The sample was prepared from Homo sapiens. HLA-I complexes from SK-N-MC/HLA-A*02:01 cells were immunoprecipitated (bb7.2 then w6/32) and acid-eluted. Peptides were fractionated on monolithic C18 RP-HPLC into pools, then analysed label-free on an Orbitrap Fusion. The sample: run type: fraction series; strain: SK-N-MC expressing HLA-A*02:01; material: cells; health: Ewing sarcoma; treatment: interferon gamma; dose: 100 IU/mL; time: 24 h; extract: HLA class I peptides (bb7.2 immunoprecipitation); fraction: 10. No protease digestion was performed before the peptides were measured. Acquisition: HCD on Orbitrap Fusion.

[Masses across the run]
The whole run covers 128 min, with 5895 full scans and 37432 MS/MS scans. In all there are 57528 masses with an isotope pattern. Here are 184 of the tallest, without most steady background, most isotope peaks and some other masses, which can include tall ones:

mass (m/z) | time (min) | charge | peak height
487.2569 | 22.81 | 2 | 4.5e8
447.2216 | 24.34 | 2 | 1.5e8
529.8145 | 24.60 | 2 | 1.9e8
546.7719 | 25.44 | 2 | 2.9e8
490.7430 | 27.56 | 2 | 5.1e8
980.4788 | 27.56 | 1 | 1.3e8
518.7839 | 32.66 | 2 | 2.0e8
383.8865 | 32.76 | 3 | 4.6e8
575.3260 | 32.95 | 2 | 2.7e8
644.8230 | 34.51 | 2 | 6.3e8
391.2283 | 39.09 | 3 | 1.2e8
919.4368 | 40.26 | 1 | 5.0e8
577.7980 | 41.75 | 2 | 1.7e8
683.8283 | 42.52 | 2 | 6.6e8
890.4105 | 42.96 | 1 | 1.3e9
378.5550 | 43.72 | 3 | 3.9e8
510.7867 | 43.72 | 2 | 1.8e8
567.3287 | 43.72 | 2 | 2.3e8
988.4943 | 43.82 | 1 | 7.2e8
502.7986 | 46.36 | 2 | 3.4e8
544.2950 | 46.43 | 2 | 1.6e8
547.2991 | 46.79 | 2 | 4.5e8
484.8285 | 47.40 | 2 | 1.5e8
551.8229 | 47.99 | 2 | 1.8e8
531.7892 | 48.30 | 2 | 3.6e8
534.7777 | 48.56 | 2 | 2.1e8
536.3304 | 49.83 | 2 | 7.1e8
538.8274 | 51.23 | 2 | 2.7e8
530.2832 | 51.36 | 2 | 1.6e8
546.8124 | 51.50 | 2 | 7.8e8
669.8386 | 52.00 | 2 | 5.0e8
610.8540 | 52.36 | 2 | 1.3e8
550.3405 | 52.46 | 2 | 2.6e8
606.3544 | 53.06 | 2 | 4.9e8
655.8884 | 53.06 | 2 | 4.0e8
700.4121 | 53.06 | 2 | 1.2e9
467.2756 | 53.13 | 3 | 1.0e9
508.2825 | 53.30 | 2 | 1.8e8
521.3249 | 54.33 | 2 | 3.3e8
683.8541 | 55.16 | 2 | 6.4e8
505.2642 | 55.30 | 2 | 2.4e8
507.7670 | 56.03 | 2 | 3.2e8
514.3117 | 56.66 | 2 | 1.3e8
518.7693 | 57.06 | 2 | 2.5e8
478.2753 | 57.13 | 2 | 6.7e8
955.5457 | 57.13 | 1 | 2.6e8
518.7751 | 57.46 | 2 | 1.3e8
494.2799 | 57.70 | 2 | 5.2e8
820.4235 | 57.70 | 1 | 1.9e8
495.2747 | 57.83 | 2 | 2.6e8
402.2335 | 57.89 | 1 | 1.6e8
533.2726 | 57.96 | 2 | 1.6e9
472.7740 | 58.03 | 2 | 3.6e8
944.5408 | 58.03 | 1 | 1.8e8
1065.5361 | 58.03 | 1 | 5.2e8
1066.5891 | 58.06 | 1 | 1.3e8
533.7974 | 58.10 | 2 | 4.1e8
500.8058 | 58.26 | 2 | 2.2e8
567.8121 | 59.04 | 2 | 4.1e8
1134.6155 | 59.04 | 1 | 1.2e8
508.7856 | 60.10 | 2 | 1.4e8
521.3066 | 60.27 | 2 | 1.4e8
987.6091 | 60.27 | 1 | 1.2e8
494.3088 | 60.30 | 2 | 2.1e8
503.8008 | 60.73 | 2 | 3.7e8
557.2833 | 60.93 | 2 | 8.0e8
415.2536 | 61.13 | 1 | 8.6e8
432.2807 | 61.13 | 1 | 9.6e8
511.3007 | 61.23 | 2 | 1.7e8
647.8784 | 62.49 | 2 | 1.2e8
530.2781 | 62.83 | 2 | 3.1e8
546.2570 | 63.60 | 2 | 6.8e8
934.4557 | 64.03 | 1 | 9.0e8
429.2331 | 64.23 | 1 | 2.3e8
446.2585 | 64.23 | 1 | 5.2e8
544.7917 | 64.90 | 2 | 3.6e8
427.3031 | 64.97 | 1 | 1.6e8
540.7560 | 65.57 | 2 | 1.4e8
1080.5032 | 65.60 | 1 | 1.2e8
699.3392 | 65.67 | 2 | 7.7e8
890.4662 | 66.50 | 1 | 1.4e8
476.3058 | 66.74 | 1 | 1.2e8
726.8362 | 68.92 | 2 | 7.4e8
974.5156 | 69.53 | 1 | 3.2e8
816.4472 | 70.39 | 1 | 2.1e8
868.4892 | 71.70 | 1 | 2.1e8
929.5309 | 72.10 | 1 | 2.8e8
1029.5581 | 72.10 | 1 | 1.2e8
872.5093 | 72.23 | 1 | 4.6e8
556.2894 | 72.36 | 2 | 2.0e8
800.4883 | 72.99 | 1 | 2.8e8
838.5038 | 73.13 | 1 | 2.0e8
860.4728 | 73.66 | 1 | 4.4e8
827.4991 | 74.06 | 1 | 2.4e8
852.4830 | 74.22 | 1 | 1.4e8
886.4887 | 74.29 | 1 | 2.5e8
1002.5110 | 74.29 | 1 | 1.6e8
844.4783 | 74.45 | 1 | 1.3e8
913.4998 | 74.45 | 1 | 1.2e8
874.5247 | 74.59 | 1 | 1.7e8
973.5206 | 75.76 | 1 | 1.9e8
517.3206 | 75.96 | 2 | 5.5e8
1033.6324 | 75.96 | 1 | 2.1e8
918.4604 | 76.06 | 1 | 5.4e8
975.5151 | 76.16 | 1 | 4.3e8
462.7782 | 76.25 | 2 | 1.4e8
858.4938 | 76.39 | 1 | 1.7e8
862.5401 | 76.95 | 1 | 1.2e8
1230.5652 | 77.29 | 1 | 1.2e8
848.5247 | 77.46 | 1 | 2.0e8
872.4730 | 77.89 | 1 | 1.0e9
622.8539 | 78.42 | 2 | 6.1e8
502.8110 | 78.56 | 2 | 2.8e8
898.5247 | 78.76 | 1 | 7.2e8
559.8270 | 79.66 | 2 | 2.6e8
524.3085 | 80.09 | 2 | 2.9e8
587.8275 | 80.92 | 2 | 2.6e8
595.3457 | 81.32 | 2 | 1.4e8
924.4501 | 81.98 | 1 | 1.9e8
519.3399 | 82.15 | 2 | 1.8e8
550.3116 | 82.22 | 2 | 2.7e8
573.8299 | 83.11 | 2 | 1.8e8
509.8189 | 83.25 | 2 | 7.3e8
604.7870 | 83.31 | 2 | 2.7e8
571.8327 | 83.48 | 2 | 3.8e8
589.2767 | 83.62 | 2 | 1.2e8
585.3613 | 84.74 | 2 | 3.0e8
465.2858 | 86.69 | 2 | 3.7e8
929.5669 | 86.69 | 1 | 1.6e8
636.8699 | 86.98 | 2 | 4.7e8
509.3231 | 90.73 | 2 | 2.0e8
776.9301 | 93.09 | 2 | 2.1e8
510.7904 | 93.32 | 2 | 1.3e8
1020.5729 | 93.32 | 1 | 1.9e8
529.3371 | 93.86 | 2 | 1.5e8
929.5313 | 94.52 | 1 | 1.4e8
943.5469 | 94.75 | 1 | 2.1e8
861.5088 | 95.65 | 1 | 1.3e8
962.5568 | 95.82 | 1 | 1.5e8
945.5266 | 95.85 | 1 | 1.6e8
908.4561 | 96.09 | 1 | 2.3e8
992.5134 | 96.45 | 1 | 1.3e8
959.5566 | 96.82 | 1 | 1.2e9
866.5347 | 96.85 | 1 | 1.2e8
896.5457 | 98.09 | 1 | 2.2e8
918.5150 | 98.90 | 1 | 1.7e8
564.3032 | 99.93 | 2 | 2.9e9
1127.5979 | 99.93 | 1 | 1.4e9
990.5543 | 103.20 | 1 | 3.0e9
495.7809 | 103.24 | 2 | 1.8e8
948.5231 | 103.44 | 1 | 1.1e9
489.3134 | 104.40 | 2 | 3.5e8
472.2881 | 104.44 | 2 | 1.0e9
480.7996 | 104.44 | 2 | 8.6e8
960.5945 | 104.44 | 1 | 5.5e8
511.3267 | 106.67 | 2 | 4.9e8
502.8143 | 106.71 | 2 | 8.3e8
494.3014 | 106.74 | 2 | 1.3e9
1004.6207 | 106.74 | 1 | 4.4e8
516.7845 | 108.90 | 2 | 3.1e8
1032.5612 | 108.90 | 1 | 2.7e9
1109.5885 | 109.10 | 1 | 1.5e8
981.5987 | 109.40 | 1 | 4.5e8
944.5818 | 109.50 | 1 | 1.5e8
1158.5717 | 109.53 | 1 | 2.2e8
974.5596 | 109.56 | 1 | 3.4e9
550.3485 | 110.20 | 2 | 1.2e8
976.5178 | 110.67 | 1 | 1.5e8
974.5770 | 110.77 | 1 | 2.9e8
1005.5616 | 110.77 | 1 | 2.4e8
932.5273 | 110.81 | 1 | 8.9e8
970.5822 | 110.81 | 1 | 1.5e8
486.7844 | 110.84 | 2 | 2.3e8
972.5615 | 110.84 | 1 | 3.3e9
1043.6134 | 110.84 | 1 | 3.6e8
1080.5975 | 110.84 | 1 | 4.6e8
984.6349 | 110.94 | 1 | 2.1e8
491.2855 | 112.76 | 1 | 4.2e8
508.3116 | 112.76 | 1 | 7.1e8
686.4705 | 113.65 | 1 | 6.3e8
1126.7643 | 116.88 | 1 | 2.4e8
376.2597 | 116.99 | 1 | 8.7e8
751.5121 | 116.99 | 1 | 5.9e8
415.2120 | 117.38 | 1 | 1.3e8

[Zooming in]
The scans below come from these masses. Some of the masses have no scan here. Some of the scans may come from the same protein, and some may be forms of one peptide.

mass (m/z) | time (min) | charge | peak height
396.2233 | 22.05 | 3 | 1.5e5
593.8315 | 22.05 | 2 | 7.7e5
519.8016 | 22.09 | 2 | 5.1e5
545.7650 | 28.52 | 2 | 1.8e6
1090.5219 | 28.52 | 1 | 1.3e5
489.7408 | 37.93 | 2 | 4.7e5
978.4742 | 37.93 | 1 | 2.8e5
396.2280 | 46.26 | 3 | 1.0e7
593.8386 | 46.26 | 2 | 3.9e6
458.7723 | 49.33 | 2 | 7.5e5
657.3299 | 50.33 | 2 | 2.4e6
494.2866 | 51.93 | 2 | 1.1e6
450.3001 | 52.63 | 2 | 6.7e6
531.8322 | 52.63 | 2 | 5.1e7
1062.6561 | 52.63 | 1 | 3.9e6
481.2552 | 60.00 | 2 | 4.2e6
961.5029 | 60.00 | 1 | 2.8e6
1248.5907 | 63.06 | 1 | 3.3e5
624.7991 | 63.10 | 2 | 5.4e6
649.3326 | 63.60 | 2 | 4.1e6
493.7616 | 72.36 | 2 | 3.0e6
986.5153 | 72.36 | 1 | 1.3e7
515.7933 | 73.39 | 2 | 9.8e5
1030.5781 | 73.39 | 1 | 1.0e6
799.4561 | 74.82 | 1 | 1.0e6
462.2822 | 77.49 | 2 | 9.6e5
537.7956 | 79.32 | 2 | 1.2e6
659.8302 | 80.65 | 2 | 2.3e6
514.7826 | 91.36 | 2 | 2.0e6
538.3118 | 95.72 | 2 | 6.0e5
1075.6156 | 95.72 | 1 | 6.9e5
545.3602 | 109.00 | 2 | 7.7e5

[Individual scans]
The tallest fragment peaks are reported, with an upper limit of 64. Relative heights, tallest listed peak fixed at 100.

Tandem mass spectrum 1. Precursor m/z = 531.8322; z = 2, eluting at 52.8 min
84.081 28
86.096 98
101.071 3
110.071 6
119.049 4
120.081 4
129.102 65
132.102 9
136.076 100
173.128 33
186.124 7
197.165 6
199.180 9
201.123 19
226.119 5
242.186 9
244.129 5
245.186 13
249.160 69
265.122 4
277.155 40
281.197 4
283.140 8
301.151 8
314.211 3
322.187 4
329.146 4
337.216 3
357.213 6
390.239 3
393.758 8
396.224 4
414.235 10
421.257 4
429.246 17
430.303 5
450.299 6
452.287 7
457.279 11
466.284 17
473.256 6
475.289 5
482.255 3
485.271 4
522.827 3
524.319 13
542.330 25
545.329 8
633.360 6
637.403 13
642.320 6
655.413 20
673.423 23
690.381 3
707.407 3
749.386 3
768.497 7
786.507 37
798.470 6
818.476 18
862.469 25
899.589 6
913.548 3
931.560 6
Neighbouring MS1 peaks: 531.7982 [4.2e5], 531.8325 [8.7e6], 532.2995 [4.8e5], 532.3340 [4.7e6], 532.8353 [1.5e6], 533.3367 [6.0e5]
Peptide candidates:
#1 YLIKDGKLI (0.99)
Annotated peaks: 84.08 (imm K-NH3), 86.10 (imm L/I), 132.10 (y1), 136.08 (imm Y), 186.12 (int. GK), 242.19 (int. IK), 244.13 (int. KD), 245.19 (y2), 249.16 (a2), 277.16 (b2), 301.15 (int. KDG), 337.22 (y6++), 357.21 (int. IKD), 390.24 (b3), 393.76 (y7++), 414.24 (int. IKDG), 429.25 (int. KDGK), 430.30 (y4), 450.30 (y8++), 457.28 (b8-H2O++), 466.28 (b8++), 522.83 (parent-H2O++), 545.33 (y5), 633.36 (b5), 655.41 (y6-H2O), 673.42 (y6), 690.38 (b6), 768.50 (y7-H2O), 786.51 (y7), 818.48 (b7), 899.59 (y8), 913.55 (b8-H2O), 931.56 (b8)

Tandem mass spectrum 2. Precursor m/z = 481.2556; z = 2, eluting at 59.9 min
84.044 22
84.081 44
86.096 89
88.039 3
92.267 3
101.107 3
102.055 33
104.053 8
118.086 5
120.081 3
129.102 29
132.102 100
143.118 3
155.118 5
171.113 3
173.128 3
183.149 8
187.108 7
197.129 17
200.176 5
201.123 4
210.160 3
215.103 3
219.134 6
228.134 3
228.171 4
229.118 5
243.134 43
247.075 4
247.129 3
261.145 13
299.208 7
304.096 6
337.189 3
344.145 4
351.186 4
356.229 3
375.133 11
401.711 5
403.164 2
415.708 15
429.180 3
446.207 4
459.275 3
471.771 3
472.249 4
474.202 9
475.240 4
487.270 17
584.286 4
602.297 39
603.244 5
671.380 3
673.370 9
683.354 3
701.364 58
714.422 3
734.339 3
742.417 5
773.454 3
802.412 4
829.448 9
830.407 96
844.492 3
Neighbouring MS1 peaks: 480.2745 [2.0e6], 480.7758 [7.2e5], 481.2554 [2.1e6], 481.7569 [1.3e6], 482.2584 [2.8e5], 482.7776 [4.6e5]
Peptide candidates:
#1 KVAGMDVEL (0.99)
Annotated peaks: 84.04 (imm E-H2O), 84.08 (imm K-NH3), 86.10 (imm L/I), 88.04 (imm D), 101.11 (a1), 102.06 (imm E), 104.05 (imm M), 132.10 (y1), 143.12 (int. VA-CO), 171.11 (int. VA), 187.11 (int. DV-CO), 200.18 (a2), 201.12 (int. VE-CO), 210.16 (b2-H2O), 215.10 (int. DV), 228.13 (int. VAG), 228.17 (b2), 229.12 (int. VE), 243.13 (y2-H2O), 247.08 (int. MD), 261.15 (y2), 299.21 (b3), 304.10 (int. GMD), 344.15 (int. DVE), 351.19 (b7++), 356.23 (b4), 375.13 (int. AGMD), 403.16 (int. GMDV), 415.71 (b8++), 459.28 (a5), 472.25 (parent-H2O++), 475.24 (y4), 487.27 (b5), 584.29 (b6-H2O), 602.30 (b6), 673.37 (a7), 683.35 (b7-H2O), 701.36 (b7), 734.34 (y7), 802.41 (a8), 830.41 (b8)

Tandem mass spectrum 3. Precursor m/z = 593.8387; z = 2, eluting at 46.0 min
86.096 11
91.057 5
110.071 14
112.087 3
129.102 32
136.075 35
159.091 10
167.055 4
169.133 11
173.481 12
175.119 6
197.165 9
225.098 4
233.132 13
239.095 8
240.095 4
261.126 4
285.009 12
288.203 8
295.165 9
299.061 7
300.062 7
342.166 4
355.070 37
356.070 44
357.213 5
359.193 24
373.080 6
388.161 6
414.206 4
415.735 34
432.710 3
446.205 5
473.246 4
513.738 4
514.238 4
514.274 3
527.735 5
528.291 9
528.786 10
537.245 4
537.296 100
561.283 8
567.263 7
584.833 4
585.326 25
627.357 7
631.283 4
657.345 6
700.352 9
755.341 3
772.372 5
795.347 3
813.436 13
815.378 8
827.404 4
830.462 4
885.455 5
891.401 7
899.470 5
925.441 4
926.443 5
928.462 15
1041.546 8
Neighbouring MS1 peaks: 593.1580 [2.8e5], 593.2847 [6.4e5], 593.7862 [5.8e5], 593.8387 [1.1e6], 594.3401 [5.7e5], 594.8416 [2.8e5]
Peptide candidates: unassigned

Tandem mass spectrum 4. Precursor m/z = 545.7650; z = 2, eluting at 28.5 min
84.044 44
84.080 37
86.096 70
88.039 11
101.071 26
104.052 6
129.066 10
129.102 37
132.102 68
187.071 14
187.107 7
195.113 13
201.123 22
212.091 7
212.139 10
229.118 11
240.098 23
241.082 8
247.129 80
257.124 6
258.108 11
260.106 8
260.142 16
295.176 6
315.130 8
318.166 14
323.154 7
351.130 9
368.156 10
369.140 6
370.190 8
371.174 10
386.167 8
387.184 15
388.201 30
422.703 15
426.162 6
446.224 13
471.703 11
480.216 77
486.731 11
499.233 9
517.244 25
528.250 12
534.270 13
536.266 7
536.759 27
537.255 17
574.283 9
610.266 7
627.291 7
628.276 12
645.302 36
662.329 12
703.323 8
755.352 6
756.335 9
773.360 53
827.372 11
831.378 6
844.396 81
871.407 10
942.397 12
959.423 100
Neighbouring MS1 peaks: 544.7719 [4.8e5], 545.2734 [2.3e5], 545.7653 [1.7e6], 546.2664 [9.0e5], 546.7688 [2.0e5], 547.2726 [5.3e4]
Peptide candidates:
#1 KMQEQQADL (0.99)
Annotated peaks: 84.04 (imm E-H2O), 84.08 (imm K-NH3), 86.10 (imm L/I), 88.04 (imm D), 101.07 (imm Q), 104.05 (imm M), 132.10 (y1), 187.07 (int. AD), 229.12 (y2-H2O), 240.10 (int. QE-H2O), 247.13 (y2), 257.12 (int. QQ), 258.11 (int. QE), 260.11 (int. MQ), 260.14 (b2), 315.13 (int. QAD), 318.17 (y3), 323.15 (b5++), 368.16 (int. QEQ-H2O), 370.19 (b3-H2O), 371.17 (b3-NH3), 386.17 (int. QEQ), 387.18 (b6++), 388.20 (b3), 422.70 (b7++), 446.22 (y4), 471.70 (b8-NH3++), 480.22 (b8++), 499.23 (b4-H2O), 517.24 (b4), 536.76 (parent-H2O++), 537.26 (parent-NH3++), 574.28 (y5), 627.29 (b5-H2O), 628.28 (b5-NH3), 645.30 (b5), 703.32 (y6), 755.35 (b6-H2O), 756.34 (b6-NH3), 773.36 (b6), 827.37 (b7-NH3), 831.38 (y7), 844.40 (b7), 942.40 (b8-NH3), 959.42 (b8)

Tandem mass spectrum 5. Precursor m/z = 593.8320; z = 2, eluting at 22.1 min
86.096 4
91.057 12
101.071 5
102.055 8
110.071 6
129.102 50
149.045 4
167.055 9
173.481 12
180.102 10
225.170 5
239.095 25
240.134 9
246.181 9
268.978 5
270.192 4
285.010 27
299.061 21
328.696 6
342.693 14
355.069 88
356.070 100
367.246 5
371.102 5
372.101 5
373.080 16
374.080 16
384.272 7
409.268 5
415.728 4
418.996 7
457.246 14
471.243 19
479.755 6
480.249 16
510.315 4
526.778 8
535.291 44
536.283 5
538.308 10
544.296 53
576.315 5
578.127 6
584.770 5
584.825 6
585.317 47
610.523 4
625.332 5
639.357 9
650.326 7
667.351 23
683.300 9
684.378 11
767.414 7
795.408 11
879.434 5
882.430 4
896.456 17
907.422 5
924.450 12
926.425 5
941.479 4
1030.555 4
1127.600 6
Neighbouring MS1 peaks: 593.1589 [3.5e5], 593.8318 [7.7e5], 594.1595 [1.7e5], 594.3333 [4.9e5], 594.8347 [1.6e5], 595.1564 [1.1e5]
Peptide candidates:
#1 RLREEQEKV (0.99)
Annotated peaks: 86.10 (imm L/I), 101.07 (imm Q), 102.06 (imm E), 246.18 (y2), 270.19 (b2), 342.69 (b5++), 409.27 (b3-NH3), 471.24 (b7++), 526.78 (b8-NH3++), 535.29 (b8++), 538.31 (b4-NH3), 584.83 (parent-H2O++), 585.32 (parent-NH3++), 667.35 (b5-NH3), 684.38 (b5), 795.41 (b6-NH3), 924.45 (b7-NH3), 941.48 (b7), 1030.56 (y8)

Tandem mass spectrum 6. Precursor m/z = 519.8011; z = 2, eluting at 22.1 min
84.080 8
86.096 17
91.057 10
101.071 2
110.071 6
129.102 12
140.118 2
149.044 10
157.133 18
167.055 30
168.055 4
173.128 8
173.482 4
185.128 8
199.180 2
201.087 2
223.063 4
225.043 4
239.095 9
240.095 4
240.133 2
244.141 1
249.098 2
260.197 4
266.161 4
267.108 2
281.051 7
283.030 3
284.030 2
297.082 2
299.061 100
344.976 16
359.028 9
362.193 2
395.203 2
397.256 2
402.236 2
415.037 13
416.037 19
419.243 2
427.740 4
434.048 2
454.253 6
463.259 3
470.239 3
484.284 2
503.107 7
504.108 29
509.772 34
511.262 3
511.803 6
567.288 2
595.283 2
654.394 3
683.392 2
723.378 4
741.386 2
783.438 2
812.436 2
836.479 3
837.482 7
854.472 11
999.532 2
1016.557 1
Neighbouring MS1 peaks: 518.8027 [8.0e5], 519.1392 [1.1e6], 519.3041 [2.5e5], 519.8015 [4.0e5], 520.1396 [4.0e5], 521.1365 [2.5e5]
Peptide candidates:
#1 ALAEKEHKL (0.99)
Annotated peaks: 84.08 (imm K-NH3), 86.10 (imm L/I), 110.07 (imm H), 157.13 (a2), 185.13 (b2), 260.20 (y2), 397.26 (y3), 427.74 (y7++), 454.25 (b8++), 484.28 (y8++), 654.39 (y5), 783.44 (y6), 854.47 (y7)

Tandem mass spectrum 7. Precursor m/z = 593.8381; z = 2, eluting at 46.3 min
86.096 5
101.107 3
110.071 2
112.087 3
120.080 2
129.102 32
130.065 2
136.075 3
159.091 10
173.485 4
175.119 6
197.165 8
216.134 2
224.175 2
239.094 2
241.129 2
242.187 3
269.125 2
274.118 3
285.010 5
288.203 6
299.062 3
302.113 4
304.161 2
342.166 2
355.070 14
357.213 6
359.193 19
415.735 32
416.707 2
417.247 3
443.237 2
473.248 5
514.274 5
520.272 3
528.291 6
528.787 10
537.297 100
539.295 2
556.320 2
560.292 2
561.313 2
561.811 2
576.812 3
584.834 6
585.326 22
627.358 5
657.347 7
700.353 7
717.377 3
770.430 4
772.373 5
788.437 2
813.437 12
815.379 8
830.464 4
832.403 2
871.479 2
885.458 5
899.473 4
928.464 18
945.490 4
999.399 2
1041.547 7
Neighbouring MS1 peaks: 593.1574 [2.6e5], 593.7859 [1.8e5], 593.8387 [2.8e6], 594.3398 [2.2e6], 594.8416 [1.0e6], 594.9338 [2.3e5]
Peptide candidates: no reliable match

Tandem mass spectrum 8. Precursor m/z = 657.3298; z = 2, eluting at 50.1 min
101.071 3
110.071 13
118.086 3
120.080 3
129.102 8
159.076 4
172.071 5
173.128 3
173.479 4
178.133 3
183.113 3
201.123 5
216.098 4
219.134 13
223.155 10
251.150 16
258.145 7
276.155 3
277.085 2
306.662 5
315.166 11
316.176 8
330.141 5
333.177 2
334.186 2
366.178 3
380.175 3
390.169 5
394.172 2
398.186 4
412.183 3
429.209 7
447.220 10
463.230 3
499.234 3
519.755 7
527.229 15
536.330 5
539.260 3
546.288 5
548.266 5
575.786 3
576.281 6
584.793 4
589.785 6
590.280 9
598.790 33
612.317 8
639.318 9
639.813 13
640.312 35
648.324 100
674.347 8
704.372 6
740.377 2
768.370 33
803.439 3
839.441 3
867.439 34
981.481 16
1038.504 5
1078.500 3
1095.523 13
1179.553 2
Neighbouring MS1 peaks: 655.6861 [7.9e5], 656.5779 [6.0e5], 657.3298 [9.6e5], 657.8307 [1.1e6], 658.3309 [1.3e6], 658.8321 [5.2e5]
Peptide candidates:
#1 HLM(ox)EIQVNGGTV (0.99)
Annotated peaks: 101.07 (imm Q), 110.07 (imm H), 118.09 (y1), 159.08 (int. GT), 172.07 (int. NG), 201.12 (y2-H2O), 216.10 (int. GGT), 219.13 (y2), 223.16 (a2), 251.15 (b2), 258.15 (y3-H2O), 276.16 (y3), 277.09 (int. M(ox)E), 315.17 (y4-H2O), 330.14 (int. NGGT), 333.18 (y4), 334.19 (b3-CH4SO), 380.18 (b3-H2O), 390.17 (int. LM(ox)E), 398.19 (b3), 429.21 (y5-H2O), 447.22 (y5), 463.23 (b4-CH4SO), 499.23 (a4), 519.76 (b9++), 527.23 (b4), 539.26 (b10-H2O++), 546.29 (y6), 548.27 (b10++), 589.79 (b11-H2O++), 590.28 (b11-NH3++), 598.79 (b11++), 612.32 (a5), 640.31 (b5), 648.32 (parent-H2O++), 674.35 (y7), 704.37 (b6-CH4SO), 740.38 (a6), 768.37 (b6), 803.44 (b7-CH4SO), 839.44 (a7), 867.44 (b7), 981.48 (b8), 1038.50 (b9), 1078.50 (b10-NH3), 1095.52 (b10), 1179.55 (b11-NH3)

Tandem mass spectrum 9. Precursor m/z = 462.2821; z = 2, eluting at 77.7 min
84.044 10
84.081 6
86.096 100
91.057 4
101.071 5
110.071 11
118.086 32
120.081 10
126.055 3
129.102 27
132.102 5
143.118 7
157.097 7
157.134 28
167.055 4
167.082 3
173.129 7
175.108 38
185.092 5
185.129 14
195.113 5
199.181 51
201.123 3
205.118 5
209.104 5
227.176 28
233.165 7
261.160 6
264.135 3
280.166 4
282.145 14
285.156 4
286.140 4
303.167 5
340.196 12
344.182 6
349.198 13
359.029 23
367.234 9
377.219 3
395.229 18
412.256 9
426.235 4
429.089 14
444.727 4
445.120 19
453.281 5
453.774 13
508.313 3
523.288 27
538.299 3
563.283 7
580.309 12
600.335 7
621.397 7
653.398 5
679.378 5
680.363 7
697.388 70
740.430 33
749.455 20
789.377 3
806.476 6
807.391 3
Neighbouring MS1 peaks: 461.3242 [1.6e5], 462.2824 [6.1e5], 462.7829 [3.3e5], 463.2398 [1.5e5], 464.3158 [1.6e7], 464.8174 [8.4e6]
Peptide candidates:
#1 LIPPSLQGV (0.99)
Annotated peaks: 84.04 (imm Q-NH3), 86.10 (imm L/I), 101.07 (imm Q), 118.09 (y1), 157.10 (y2-H2O), 167.08 (int. PS-H2O), 173.13 (int. SL-CO), 175.11 (y2), 185.09 (int. PS), 195.11 (int. PP), 199.18 (a2), 201.12 (int. SL), 227.18 (b2), 264.14 (int. PPS-H2O), 282.15 (int. PPS), 285.16 (y3-H2O), 286.14 (y3-NH3), 303.17 (y3), 395.23 (int. IPPS), 426.24 (int. PSLQ), 453.28 (parent-H2O++), 508.31 (b5), 523.29 (int. PPSLQ), 580.31 (int. PPSLQG), 600.34 (y6), 621.40 (b6), 679.38 (y7-H2O), 680.36 (y7-NH3), 697.39 (y7), 749.46 (b7), 806.48 (b8)

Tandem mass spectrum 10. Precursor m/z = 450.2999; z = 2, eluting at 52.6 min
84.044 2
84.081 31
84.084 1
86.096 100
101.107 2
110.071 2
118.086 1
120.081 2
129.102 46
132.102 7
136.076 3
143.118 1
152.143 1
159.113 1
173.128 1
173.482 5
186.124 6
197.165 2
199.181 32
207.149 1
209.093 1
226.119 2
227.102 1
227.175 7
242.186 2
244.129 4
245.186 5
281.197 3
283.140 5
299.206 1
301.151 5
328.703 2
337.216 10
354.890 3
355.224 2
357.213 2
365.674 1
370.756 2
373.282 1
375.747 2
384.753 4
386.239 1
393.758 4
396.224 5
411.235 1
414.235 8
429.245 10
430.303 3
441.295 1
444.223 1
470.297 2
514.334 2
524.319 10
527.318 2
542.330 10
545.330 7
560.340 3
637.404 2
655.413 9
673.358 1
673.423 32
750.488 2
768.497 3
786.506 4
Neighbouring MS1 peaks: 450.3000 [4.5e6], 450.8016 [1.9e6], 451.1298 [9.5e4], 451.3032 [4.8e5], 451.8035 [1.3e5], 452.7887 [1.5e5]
Relative to scan 1, the neutral mass is about 163.06 Da lighter. Shared peaks include scan 1's y1, y2, y4, y5, y6, y6++, y7 and y7++. Shifted by that mass: scan 1's b3 to 227.18 (b2 here), b5 to 470.30 (b4 here), b6 to 527.32 (b5 here), b7 to 655.41 (b6 here), b8 to 768.50 (b7 here).
Peptide candidates:
#1 LIKDGKLI (0.98)
Annotated peaks: 84.08 (imm K-NH3), 86.10 (imm L/I), 101.11 (imm K), 132.10 (y1), 186.12 (int. GK), 199.18 (a2), 227.18 (b2), 242.19 (int. IK), 244.13 (int. KD), 245.19 (y2), 299.21 (int. GKL), 301.15 (int. KDG), 328.70 (y6-NH3++), 337.22 (y6++), 357.21 (int. IKD), 373.28 (y3), 375.75 (b7-H2O++), 384.75 (b7++), 393.76 (y7++), 414.24 (int. IKDG), 429.25 (int. KDGK), 430.30 (y4), 441.30 (parent-H2O++), 470.30 (b4), 527.32 (b5), 545.33 (y5), 637.40 (b6-H2O), 655.41 (b6), 673.42 (y6), 750.49 (b7-H2O), 768.50 (b7), 786.51 (y7)

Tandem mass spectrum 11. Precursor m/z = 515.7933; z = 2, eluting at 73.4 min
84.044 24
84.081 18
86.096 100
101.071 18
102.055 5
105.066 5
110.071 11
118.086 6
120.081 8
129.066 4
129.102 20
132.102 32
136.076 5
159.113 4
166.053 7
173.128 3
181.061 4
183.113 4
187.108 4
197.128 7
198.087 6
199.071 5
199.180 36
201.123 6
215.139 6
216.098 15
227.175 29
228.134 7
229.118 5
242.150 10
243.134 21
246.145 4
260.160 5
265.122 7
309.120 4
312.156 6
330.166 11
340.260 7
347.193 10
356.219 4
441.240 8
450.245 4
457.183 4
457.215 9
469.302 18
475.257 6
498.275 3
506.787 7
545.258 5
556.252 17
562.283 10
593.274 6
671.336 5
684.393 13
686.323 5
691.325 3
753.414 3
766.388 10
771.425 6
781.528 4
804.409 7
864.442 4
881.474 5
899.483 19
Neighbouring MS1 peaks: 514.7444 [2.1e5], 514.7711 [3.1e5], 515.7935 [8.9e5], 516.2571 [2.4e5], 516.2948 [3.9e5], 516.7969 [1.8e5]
Peptide candidates:
#1 LLLESQSQL (0.99)
Annotated peaks: 84.04 (imm E-H2O), 86.10 (imm L/I), 101.07 (imm Q), 102.06 (imm E), 132.10 (y1), 198.09 (int. SQ-H2O), 199.18 (a2), 216.10 (int. SQ), 227.18 (b2), 242.15 (y2-H2O), 243.13 (y2-NH3), 260.16 (y2), 330.17 (y3-NH3), 340.26 (b3), 347.19 (y3), 356.22 (int. LLE), 469.30 (b4), 506.79 (parent-H2O++), 545.26 (y5-NH3), 562.28 (y5), 684.39 (b6), 691.33 (y6), 753.41 (b7-H2O), 771.43 (b7), 804.41 (y7), 881.47 (b8-H2O), 899.48 (b8)

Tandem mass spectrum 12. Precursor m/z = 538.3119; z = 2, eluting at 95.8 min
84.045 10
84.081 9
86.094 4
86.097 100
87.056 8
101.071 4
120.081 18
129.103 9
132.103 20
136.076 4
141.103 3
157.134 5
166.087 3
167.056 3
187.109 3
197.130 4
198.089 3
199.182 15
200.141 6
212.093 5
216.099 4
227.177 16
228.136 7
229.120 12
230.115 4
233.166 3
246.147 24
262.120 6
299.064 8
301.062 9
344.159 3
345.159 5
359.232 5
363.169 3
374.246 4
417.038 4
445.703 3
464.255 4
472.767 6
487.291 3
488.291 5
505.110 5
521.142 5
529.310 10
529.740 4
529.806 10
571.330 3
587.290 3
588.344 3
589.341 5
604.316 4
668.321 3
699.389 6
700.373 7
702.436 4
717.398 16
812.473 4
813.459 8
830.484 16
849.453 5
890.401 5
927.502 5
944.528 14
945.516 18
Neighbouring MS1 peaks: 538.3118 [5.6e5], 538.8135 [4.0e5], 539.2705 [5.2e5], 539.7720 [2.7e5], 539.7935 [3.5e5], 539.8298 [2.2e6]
Peptide candidates:
#1 ILFNTQINI (0.99)
Annotated peaks: 84.05 (imm Q-NH3), 86.10 (imm L/I), 87.06 (imm N), 101.07 (imm Q), 120.08 (imm F), 132.10 (y1), 198.09 (int. NT-H2O), 199.18 (a2), 216.10 (int. NT), 227.18 (b2), 228.14 (y2-H2O), 229.12 (y2-NH3), 230.12 (int. TQ), 246.15 (y2), 262.12 (int. FN), 344.16 (int. NTQ), 345.16 (int. FNT-H2O), 359.23 (y3), 363.17 (int. FNT), 374.25 (b3), 487.29 (y4), 488.29 (b4), 529.31 (parent-H2O++), 529.81 (parent-NH3++), 571.33 (b5-H2O), 588.34 (y5), 589.34 (b5), 699.39 (b6-H2O), 700.37 (b6-NH3), 717.40 (b6), 812.47 (b7-H2O), 813.46 (b7-NH3), 830.48 (b7), 849.45 (y7), 927.50 (b8-NH3), 944.53 (b8), 945.52 (y8-NH3)

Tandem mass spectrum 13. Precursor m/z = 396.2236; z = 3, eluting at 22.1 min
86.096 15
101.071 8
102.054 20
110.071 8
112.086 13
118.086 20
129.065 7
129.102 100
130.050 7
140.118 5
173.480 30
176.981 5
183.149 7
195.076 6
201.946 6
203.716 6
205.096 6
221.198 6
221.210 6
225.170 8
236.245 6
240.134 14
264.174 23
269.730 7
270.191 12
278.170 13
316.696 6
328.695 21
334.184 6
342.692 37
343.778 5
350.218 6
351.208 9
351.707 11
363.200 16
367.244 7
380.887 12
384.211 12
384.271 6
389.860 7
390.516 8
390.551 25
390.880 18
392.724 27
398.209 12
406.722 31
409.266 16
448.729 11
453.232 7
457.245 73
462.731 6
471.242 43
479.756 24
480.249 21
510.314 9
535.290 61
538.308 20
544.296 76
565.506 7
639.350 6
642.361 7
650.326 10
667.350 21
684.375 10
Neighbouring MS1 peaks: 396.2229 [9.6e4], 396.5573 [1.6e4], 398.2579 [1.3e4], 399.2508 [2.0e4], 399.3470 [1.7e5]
Same neutral mass as scan 5, at another charge and at about the same time. Shared peaks include scan 5's b2, b5, b5++, b7++ and b8++.
Peptide candidates:
#1 RLREEQEKV (0.99)
Annotated peaks: 86.10 (imm L/I), 101.07 (imm Q), 102.05 (imm E), 112.09 (imm R-NH3), 118.09 (y1), 270.19 (b2), 278.17 (b4++), 342.69 (b5++), 390.55 (parent-NH3+++), 398.21 (b6-NH3++), 406.72 (b6++), 409.27 (b3-NH3), 462.73 (b7-NH3++), 471.24 (b7++), 535.29 (b8++), 538.31 (b4-NH3), 667.35 (b5-NH3), 684.38 (b5)

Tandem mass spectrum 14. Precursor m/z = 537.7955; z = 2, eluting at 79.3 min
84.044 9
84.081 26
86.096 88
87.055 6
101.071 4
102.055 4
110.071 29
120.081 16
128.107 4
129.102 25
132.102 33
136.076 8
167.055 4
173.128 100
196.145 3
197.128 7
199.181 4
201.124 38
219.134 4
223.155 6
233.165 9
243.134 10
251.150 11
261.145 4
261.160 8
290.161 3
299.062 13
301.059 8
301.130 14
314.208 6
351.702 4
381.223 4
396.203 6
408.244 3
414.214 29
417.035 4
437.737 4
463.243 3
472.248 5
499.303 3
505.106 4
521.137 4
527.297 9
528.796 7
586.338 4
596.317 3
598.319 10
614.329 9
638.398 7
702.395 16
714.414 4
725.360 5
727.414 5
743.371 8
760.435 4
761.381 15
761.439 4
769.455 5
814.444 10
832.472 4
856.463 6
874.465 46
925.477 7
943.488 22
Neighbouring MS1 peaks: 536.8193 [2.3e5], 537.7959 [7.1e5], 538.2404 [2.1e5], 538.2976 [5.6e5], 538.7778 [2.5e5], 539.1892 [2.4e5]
Peptide candidates:
#1 SLLYHLSEL (0.95)
Annotated peaks: 84.04 (imm E-H2O), 86.10 (imm L/I), 102.06 (imm E), 110.07 (imm H), 132.10 (y1), 136.08 (imm Y), 173.13 (a2), 201.12 (b2), 223.16 (int. HL-CO), 243.13 (y2-H2O), 251.15 (int. HL), 261.15 (y2), 301.13 (int. YH), 314.21 (b3), 414.21 (int. LYH), 437.74 (y7++), 463.24 (b8-H2O++), 472.25 (b8++), 527.30 (int. LLYH), 586.34 (a5), 596.32 (b5-H2O), 598.32 (y5), 614.33 (b5), 727.41 (b6), 743.37 (y6-H2O), 761.38 (y6), 814.44 (b7), 856.46 (y7-H2O), 874.47 (y7), 925.48 (b8-H2O), 943.49 (b8)

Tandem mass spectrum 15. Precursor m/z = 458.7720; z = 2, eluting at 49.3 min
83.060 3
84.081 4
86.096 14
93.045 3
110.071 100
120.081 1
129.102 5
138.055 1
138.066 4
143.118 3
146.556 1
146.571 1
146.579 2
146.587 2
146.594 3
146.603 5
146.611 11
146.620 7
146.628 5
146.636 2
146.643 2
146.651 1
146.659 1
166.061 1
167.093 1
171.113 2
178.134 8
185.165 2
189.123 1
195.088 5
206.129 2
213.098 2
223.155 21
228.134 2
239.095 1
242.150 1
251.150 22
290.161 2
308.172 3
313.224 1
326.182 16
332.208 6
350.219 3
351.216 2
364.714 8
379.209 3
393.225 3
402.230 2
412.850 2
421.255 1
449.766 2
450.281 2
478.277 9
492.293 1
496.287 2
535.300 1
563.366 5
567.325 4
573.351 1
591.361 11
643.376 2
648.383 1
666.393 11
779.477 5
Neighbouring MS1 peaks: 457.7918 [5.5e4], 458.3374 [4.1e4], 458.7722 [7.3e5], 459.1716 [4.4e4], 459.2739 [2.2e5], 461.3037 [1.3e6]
Peptide candidates:
#1 HLVAGIHGL (0.99)
Annotated peaks: 86.10 (imm L/I), 110.07 (imm H), 167.09 (int. HG-CO), 171.11 (y2-H2O), 189.12 (y2), 195.09 (int. HG), 223.16 (a2), 228.13 (int. VAG), 242.15 (int. AGI), 251.15 (b2), 308.17 (y3-H2O), 326.18 (y3), 332.21 (b3-H2O), 350.22 (b3), 364.71 (b7++), 379.21 (int. AGIH), 393.23 (b8++), 421.26 (b4), 449.77 (parent-H2O++), 450.28 (a5), 478.28 (b5), 496.29 (y5), 563.37 (a6), 567.33 (y6), 573.35 (b6-H2O), 591.36 (b6), 666.39 (y7), 779.48 (y8)

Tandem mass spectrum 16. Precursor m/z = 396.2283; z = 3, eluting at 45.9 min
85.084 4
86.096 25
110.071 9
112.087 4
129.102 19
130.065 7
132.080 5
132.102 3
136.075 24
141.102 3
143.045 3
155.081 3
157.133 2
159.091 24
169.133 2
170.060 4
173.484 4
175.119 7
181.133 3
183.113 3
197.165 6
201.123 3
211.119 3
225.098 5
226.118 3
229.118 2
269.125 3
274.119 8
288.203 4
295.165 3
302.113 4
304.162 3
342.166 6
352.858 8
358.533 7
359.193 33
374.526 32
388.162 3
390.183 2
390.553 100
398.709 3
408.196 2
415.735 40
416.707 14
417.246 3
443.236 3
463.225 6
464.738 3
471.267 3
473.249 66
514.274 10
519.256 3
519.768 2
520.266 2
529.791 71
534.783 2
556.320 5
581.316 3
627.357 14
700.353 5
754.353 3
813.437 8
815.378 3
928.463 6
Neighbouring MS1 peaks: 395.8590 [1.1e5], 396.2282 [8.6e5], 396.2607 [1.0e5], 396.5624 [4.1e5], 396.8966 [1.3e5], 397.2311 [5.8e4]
Peptide candidates:
#1 KLDWARERL (0.99)
Annotated peaks: 86.10 (imm L/I), 112.09 (imm R-NH3), 132.10 (y1), 159.09 (imm W), 201.12 (int. LD-CO), 229.12 (int. LD), 274.12 (int. DW-CO), 288.20 (y2), 302.11 (int. DW), 390.55 (parent-NH3+++), 415.74 (y6++), 417.25 (y3), 464.74 (y7-NH3++), 473.25 (y7++), 529.79 (y8++), 556.32 (y4-NH3), 627.36 (y5-NH3), 813.44 (y6-NH3), 928.46 (y7-NH3)

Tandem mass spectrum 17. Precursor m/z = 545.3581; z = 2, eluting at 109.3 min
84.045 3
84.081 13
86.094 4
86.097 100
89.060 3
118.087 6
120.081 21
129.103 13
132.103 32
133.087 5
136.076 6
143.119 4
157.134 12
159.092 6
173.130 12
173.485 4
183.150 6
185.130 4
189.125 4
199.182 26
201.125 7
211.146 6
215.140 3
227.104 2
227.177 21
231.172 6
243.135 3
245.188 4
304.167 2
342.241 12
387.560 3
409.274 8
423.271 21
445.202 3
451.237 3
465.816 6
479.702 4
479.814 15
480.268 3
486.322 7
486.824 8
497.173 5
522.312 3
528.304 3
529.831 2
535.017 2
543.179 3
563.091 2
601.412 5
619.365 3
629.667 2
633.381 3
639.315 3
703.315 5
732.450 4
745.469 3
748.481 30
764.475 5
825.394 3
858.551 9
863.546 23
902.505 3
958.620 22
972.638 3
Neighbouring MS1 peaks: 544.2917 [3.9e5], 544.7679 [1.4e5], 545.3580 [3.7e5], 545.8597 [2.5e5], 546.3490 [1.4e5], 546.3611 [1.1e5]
Peptide candidates:
#1 LLVKFFPLL (0.99)
Annotated peaks: 84.08 (imm K-NH3), 86.10 (imm L/I), 120.08 (imm F), 132.10 (y1), 183.15 (int. PL-CO), 199.18 (a2), 211.15 (int. PL), 227.18 (b2), 245.19 (y2), 342.24 (y3), 423.27 (b7++), 479.81 (b8++), 522.31 (int. VKFF), 601.41 (b5), 748.48 (b6), 764.48 (y6), 863.55 (y7), 958.62 (b8)

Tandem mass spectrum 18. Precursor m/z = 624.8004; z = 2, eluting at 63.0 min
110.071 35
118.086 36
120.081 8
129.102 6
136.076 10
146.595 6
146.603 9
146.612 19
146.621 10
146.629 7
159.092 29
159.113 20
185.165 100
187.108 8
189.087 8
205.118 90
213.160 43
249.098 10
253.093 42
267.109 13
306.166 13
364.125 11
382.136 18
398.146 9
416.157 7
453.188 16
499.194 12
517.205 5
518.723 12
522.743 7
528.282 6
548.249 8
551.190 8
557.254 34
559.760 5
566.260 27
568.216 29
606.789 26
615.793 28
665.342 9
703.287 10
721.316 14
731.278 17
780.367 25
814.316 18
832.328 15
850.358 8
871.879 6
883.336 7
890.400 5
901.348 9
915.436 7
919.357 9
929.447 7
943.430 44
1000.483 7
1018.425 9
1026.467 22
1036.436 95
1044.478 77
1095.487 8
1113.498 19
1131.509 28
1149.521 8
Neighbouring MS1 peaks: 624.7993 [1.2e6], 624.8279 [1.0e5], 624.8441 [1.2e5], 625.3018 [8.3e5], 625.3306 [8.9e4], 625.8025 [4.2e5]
Peptide candidates:
#1 VIWEHDYTSV (0.99)
Annotated peaks: 110.07 (imm H), 118.09 (y1), 136.08 (imm Y), 159.09 (imm W), 185.17 (a2), 187.11 (y2-H2O), 189.09 (int. TS), 205.12 (y2), 213.16 (b2), 249.10 (int. EH-H2O), 253.09 (int. HD), 267.11 (int. EH), 306.17 (y3), 364.13 (int. EHD-H2O), 382.14 (int. EHD), 416.16 (int. HDY), 453.19 (int. WEH), 517.21 (int. HDYT), 518.72 (y8++), 522.74 (b8++), 528.28 (b4), 557.25 (b9-H2O++), 566.26 (b9++), 568.22 (int. WEHD), 615.79 (parent-H2O++), 665.34 (b5), 721.32 (y6), 780.37 (b6), 850.36 (y7), 915.44 (a7), 943.43 (b7), 1018.43 (y8-H2O), 1026.47 (b8-H2O), 1036.44 (y8), 1044.48 (b8), 1113.50 (b9-H2O), 1131.51 (b9), 1149.52 (y9)

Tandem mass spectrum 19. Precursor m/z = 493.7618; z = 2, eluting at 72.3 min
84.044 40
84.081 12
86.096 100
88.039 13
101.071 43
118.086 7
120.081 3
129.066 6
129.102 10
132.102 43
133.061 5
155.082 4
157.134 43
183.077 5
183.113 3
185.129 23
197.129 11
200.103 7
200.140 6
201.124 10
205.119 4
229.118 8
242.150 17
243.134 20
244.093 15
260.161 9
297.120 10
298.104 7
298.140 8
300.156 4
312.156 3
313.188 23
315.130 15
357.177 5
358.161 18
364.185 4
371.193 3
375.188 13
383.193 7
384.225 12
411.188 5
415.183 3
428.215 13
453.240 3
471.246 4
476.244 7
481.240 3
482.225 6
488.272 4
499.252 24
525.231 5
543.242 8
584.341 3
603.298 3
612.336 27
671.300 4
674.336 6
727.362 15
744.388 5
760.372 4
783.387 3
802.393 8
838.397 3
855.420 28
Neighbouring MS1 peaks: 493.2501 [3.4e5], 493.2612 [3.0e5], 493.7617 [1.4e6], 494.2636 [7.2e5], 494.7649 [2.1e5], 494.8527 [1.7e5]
Peptide candidates:
#1 ALQADIDQL (0.99)
Annotated peaks: 84.04 (imm Q-NH3), 86.10 (imm L/I), 88.04 (imm D), 101.07 (imm Q), 132.10 (y1), 157.13 (a2), 185.13 (b2), 200.10 (int. QA), 201.12 (int. DI-CO), 229.12 (int. DI), 242.15 (y2-H2O), 243.13 (y2-NH3), 244.09 (int. DQ), 260.16 (y2), 300.16 (int. ADI), 313.19 (b3), 315.13 (int. QAD), 357.18 (y3-H2O), 358.16 (y3-NH3), 375.19 (y3), 384.23 (b4), 415.18 (int. ADID), 428.22 (int. LQAD), 471.25 (y4-NH3), 481.24 (b5-H2O), 482.23 (b5-NH3), 488.27 (y4), 499.25 (b5), 584.34 (a6), 603.30 (y5), 612.34 (b6), 674.34 (y6), 727.36 (b7), 802.39 (y7), 838.40 (b8-NH3), 855.42 (b8)

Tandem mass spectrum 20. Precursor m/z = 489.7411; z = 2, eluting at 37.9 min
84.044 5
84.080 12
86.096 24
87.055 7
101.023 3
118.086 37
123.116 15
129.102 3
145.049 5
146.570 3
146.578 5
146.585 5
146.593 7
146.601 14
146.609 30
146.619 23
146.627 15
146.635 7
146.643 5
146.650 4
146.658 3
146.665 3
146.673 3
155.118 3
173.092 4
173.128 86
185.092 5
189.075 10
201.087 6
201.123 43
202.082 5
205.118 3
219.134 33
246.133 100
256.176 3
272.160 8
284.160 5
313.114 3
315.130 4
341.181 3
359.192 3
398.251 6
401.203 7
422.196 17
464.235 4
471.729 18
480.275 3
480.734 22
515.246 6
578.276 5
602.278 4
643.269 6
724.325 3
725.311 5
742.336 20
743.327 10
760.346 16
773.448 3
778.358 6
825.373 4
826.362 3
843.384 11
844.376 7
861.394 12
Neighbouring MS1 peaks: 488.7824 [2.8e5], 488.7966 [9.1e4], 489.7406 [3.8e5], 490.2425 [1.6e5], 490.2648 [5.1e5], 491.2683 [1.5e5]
Peptide candidates:
#1 SLAENSGTTV (0.99)
Annotated peaks: 84.04 (imm E-H2O), 86.10 (imm L/I), 87.06 (imm N), 118.09 (y1), 173.09 (int. AE-CO), 173.13 (a2), 201.09 (int. AE), 201.12 (b2), 202.08 (int. NS), 219.13 (y2), 272.16 (b3), 315.13 (int. AEN), 359.19 (y4-H2O), 401.20 (b4), 464.24 (y5), 480.73 (parent-H2O++), 515.25 (b5), 578.28 (y6), 602.28 (b6), 742.34 (b8-H2O), 743.33 (b8-NH3), 760.35 (b8), 778.36 (y8), 843.38 (b9-H2O), 861.39 (b9)

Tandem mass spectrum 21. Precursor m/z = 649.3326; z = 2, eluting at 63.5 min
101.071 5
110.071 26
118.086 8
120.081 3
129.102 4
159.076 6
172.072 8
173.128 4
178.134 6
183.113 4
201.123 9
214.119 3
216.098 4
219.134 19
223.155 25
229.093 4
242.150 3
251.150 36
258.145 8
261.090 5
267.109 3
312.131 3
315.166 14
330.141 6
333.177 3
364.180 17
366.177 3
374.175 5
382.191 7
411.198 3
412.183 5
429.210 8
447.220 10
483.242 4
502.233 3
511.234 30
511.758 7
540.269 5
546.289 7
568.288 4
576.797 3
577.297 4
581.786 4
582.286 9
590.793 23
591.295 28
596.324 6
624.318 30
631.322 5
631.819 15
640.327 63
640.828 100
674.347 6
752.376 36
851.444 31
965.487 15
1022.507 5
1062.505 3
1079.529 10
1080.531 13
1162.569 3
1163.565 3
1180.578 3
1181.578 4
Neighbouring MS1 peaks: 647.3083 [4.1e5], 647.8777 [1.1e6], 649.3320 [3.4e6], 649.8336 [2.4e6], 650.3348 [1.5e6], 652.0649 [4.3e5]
Against scan 8, this peptide measures about 15.99 Da lighter. The peaks in common include scan 8's b2, y1, y2, y4, y5, y6 and y7. Moved by the same mass: scan 8's b3 to 382.19, b4 to 511.23, b5 to 624.32, b6 to 752.38, b7 to 851.44.
Peptide candidates:
#1 HLMEIQVNGGTV (0.99)
Annotated peaks: 101.07 (imm Q), 110.07 (imm H), 118.09 (y1), 159.08 (int. GT), 172.07 (int. NG), 201.12 (y2-H2O), 214.12 (int. VN), 216.10 (int. GGT), 219.13 (y2), 223.16 (a2), 229.09 (int. NGG), 242.15 (int. IQ), 251.15 (b2), 258.15 (y3-H2O), 261.09 (int. ME), 315.17 (y4-H2O), 330.14 (int. NGGT), 333.18 (y4), 364.18 (b3-H2O), 374.18 (int. LME), 382.19 (b3), 429.21 (y5-H2O), 447.22 (y5), 483.24 (a4), 502.23 (int. MEIQ), 511.23 (b4), 511.76 (b9++), 540.27 (b10++), 546.29 (y6), 581.79 (b11-H2O++), 590.79 (b11++), 591.30 (b11++ 13C), 596.32 (a5), 624.32 (b5), 640.33 (parent-H2O++), 674.35 (y7), 752.38 (b6), 851.44 (b7), 965.49 (b8), 1022.51 (b9), 1062.51 (b10-NH3), 1079.53 (b10), 1080.53 (b10 13C), 1162.57 (b11-H2O), 1163.57 (b11-H2O 13C), 1180.58 (b11), 1181.58 (b11 13C)

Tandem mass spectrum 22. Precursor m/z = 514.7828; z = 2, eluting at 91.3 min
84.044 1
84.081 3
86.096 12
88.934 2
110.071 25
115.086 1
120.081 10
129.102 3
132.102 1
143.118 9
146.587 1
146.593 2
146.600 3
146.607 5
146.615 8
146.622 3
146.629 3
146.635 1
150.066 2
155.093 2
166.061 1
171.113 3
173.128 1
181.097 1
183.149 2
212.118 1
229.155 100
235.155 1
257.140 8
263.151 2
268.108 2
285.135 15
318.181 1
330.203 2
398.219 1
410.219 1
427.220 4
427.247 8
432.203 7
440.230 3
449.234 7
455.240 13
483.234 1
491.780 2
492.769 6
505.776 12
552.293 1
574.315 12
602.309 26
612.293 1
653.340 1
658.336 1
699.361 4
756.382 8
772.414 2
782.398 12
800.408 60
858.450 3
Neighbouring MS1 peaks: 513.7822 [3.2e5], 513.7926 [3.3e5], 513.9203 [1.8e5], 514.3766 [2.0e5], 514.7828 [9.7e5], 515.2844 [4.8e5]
Peptide candidates:
#1 GLFHFPTPL (0.99)
Annotated peaks: 86.10 (imm L/I), 110.07 (imm H), 120.08 (imm F), 132.10 (y1), 143.12 (a2), 171.11 (b2), 229.16 (y2), 257.14 (int. FH-CO), 285.14 (int. FH), 318.18 (b3), 330.20 (y3), 398.22 (int. LFH), 427.25 (a4), 432.20 (int. FHF), 440.23 (b8-H2O++), 449.23 (b8++), 455.24 (b4), 483.23 (int. HFPT), 505.78 (parent-H2O++), 574.32 (a5), 602.31 (b5), 699.36 (b6), 772.41 (a7), 782.40 (b7-H2O), 800.41 (b7), 858.45 (y7)

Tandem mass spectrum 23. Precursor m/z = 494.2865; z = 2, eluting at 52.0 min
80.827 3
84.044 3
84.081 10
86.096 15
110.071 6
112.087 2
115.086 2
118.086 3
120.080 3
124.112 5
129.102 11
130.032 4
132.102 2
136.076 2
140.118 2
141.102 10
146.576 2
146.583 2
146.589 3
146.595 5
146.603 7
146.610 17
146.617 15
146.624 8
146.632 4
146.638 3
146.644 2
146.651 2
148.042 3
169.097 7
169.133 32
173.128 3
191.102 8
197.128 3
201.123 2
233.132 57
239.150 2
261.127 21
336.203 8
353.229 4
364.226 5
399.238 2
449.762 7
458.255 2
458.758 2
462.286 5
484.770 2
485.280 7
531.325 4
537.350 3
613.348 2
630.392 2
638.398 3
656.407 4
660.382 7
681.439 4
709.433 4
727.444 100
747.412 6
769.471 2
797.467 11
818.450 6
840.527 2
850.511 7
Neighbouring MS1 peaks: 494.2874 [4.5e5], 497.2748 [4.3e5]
Peptide candidates:
#1 M(ox)LPVRLATA (0.99)
Annotated peaks: 86.10 (imm L/I), 112.09 (imm R-NH3), 191.10 (y2), 197.13 (b2-CH4SO), 233.13 (a2), 261.13 (b2), 353.23 (int. PVR), 364.23 (y7++), 399.24 (b7++), 449.76 (b8++), 462.29 (parent-CH4SO++), 485.28 (parent-H2O++), 531.33 (y5), 537.35 (int. PVRLA), 613.35 (b5), 630.39 (y6), 638.40 (int. PVRLAT), 709.43 (y7-H2O), 727.44 (y7), 769.47 (a7), 797.47 (b7), 840.53 (y8)

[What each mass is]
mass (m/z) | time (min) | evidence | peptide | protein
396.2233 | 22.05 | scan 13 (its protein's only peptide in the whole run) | RLREEQEKV | URI1 (rests on one peptide)
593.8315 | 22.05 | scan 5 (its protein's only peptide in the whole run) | RLREEQEKV | URI1 (rests on one peptide)
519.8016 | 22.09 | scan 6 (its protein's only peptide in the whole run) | ALAEKEHKL | RPRD1A (rests on one peptide)
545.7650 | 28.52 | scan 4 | KMQEQQADL | DCTN1
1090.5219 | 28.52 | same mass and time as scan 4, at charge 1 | KMQEQQADL | DCTN1
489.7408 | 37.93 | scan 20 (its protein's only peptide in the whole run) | SLAENSGTTV | DHX35 (rests on one peptide)
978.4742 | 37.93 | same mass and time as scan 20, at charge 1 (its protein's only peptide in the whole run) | SLAENSGTTV | DHX35 (rests on one peptide)
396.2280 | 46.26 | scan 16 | KLDWARERL | RPL3
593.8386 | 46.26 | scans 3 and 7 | unlabelled | -
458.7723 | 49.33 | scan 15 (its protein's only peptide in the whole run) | HLVAGIHGL | VPS13D (rests on one peptide)
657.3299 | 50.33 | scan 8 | HLM(ox)EIQVNGGTV | RPL3
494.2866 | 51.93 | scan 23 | M(ox)LPVRLATA | PNPLA2
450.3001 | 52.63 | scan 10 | LIKDGKLI | RPL3
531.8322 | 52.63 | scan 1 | YLIKDGKLI | RPL3
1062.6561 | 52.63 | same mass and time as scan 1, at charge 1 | YLIKDGKLI | RPL3
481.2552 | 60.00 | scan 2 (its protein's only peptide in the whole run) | KVAGMDVEL | YWHAE (rests on one peptide)
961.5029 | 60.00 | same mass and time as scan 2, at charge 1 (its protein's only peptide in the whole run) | KVAGMDVEL | YWHAE (rests on one peptide)
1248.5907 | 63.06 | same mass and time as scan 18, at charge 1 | VIWEHDYTSV | ARV1
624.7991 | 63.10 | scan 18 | VIWEHDYTSV | ARV1
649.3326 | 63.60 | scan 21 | HLMEIQVNGGTV | RPL3
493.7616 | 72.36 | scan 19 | ALQADIDQL | DCTN1
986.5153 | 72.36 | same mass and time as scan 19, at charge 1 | ALQADIDQL | DCTN1
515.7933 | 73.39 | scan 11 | LLLESQSQL | RRBP1
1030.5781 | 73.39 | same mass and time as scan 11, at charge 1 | LLLESQSQL | RRBP1
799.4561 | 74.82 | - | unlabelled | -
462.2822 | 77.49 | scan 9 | LIPPSLQGV | PNPLA2
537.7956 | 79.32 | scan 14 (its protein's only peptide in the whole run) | SLLYHLSEL | ANAPC4 (rests on one peptide)
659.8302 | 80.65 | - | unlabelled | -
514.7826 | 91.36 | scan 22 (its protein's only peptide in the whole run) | GLFHFPTPL | MTRFR (rests on one peptide)
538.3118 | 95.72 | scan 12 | ILFNTQINI | ARV1
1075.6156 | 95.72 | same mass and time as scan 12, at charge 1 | ILFNTQINI | ARV1
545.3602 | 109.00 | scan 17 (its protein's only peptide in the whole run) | LLVKFFPLL | ADCK2 (rests on one peptide)

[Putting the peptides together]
- Scans 1, 8, 10, 16 and 21: 4 peptides of Large ribosomal subunit protein uL3 (RPL3, P39023). These scans cover residues 179-190, 193-201 and 291-299 of its 403 residues.
- Scans 4 and 19: 2 peptides of Dynactin subunit 1 (DCTN1, Q14203). These scans cover residues 264-272 and 1018-1026 of its 1278 residues.
- Scans 9 and 23: 2 peptides of Patatin-like phospholipase domain-containing protein 2 (PNPLA2, Q96AD5). These scans cover residues 154-162 and 325-333 of its 504 residues.
- Scans 12 and 18: 2 peptides of Protein ARV1 (ARV1, Q9H2C2). These scans cover residues 91-99 and 197-206 of its 271 residues.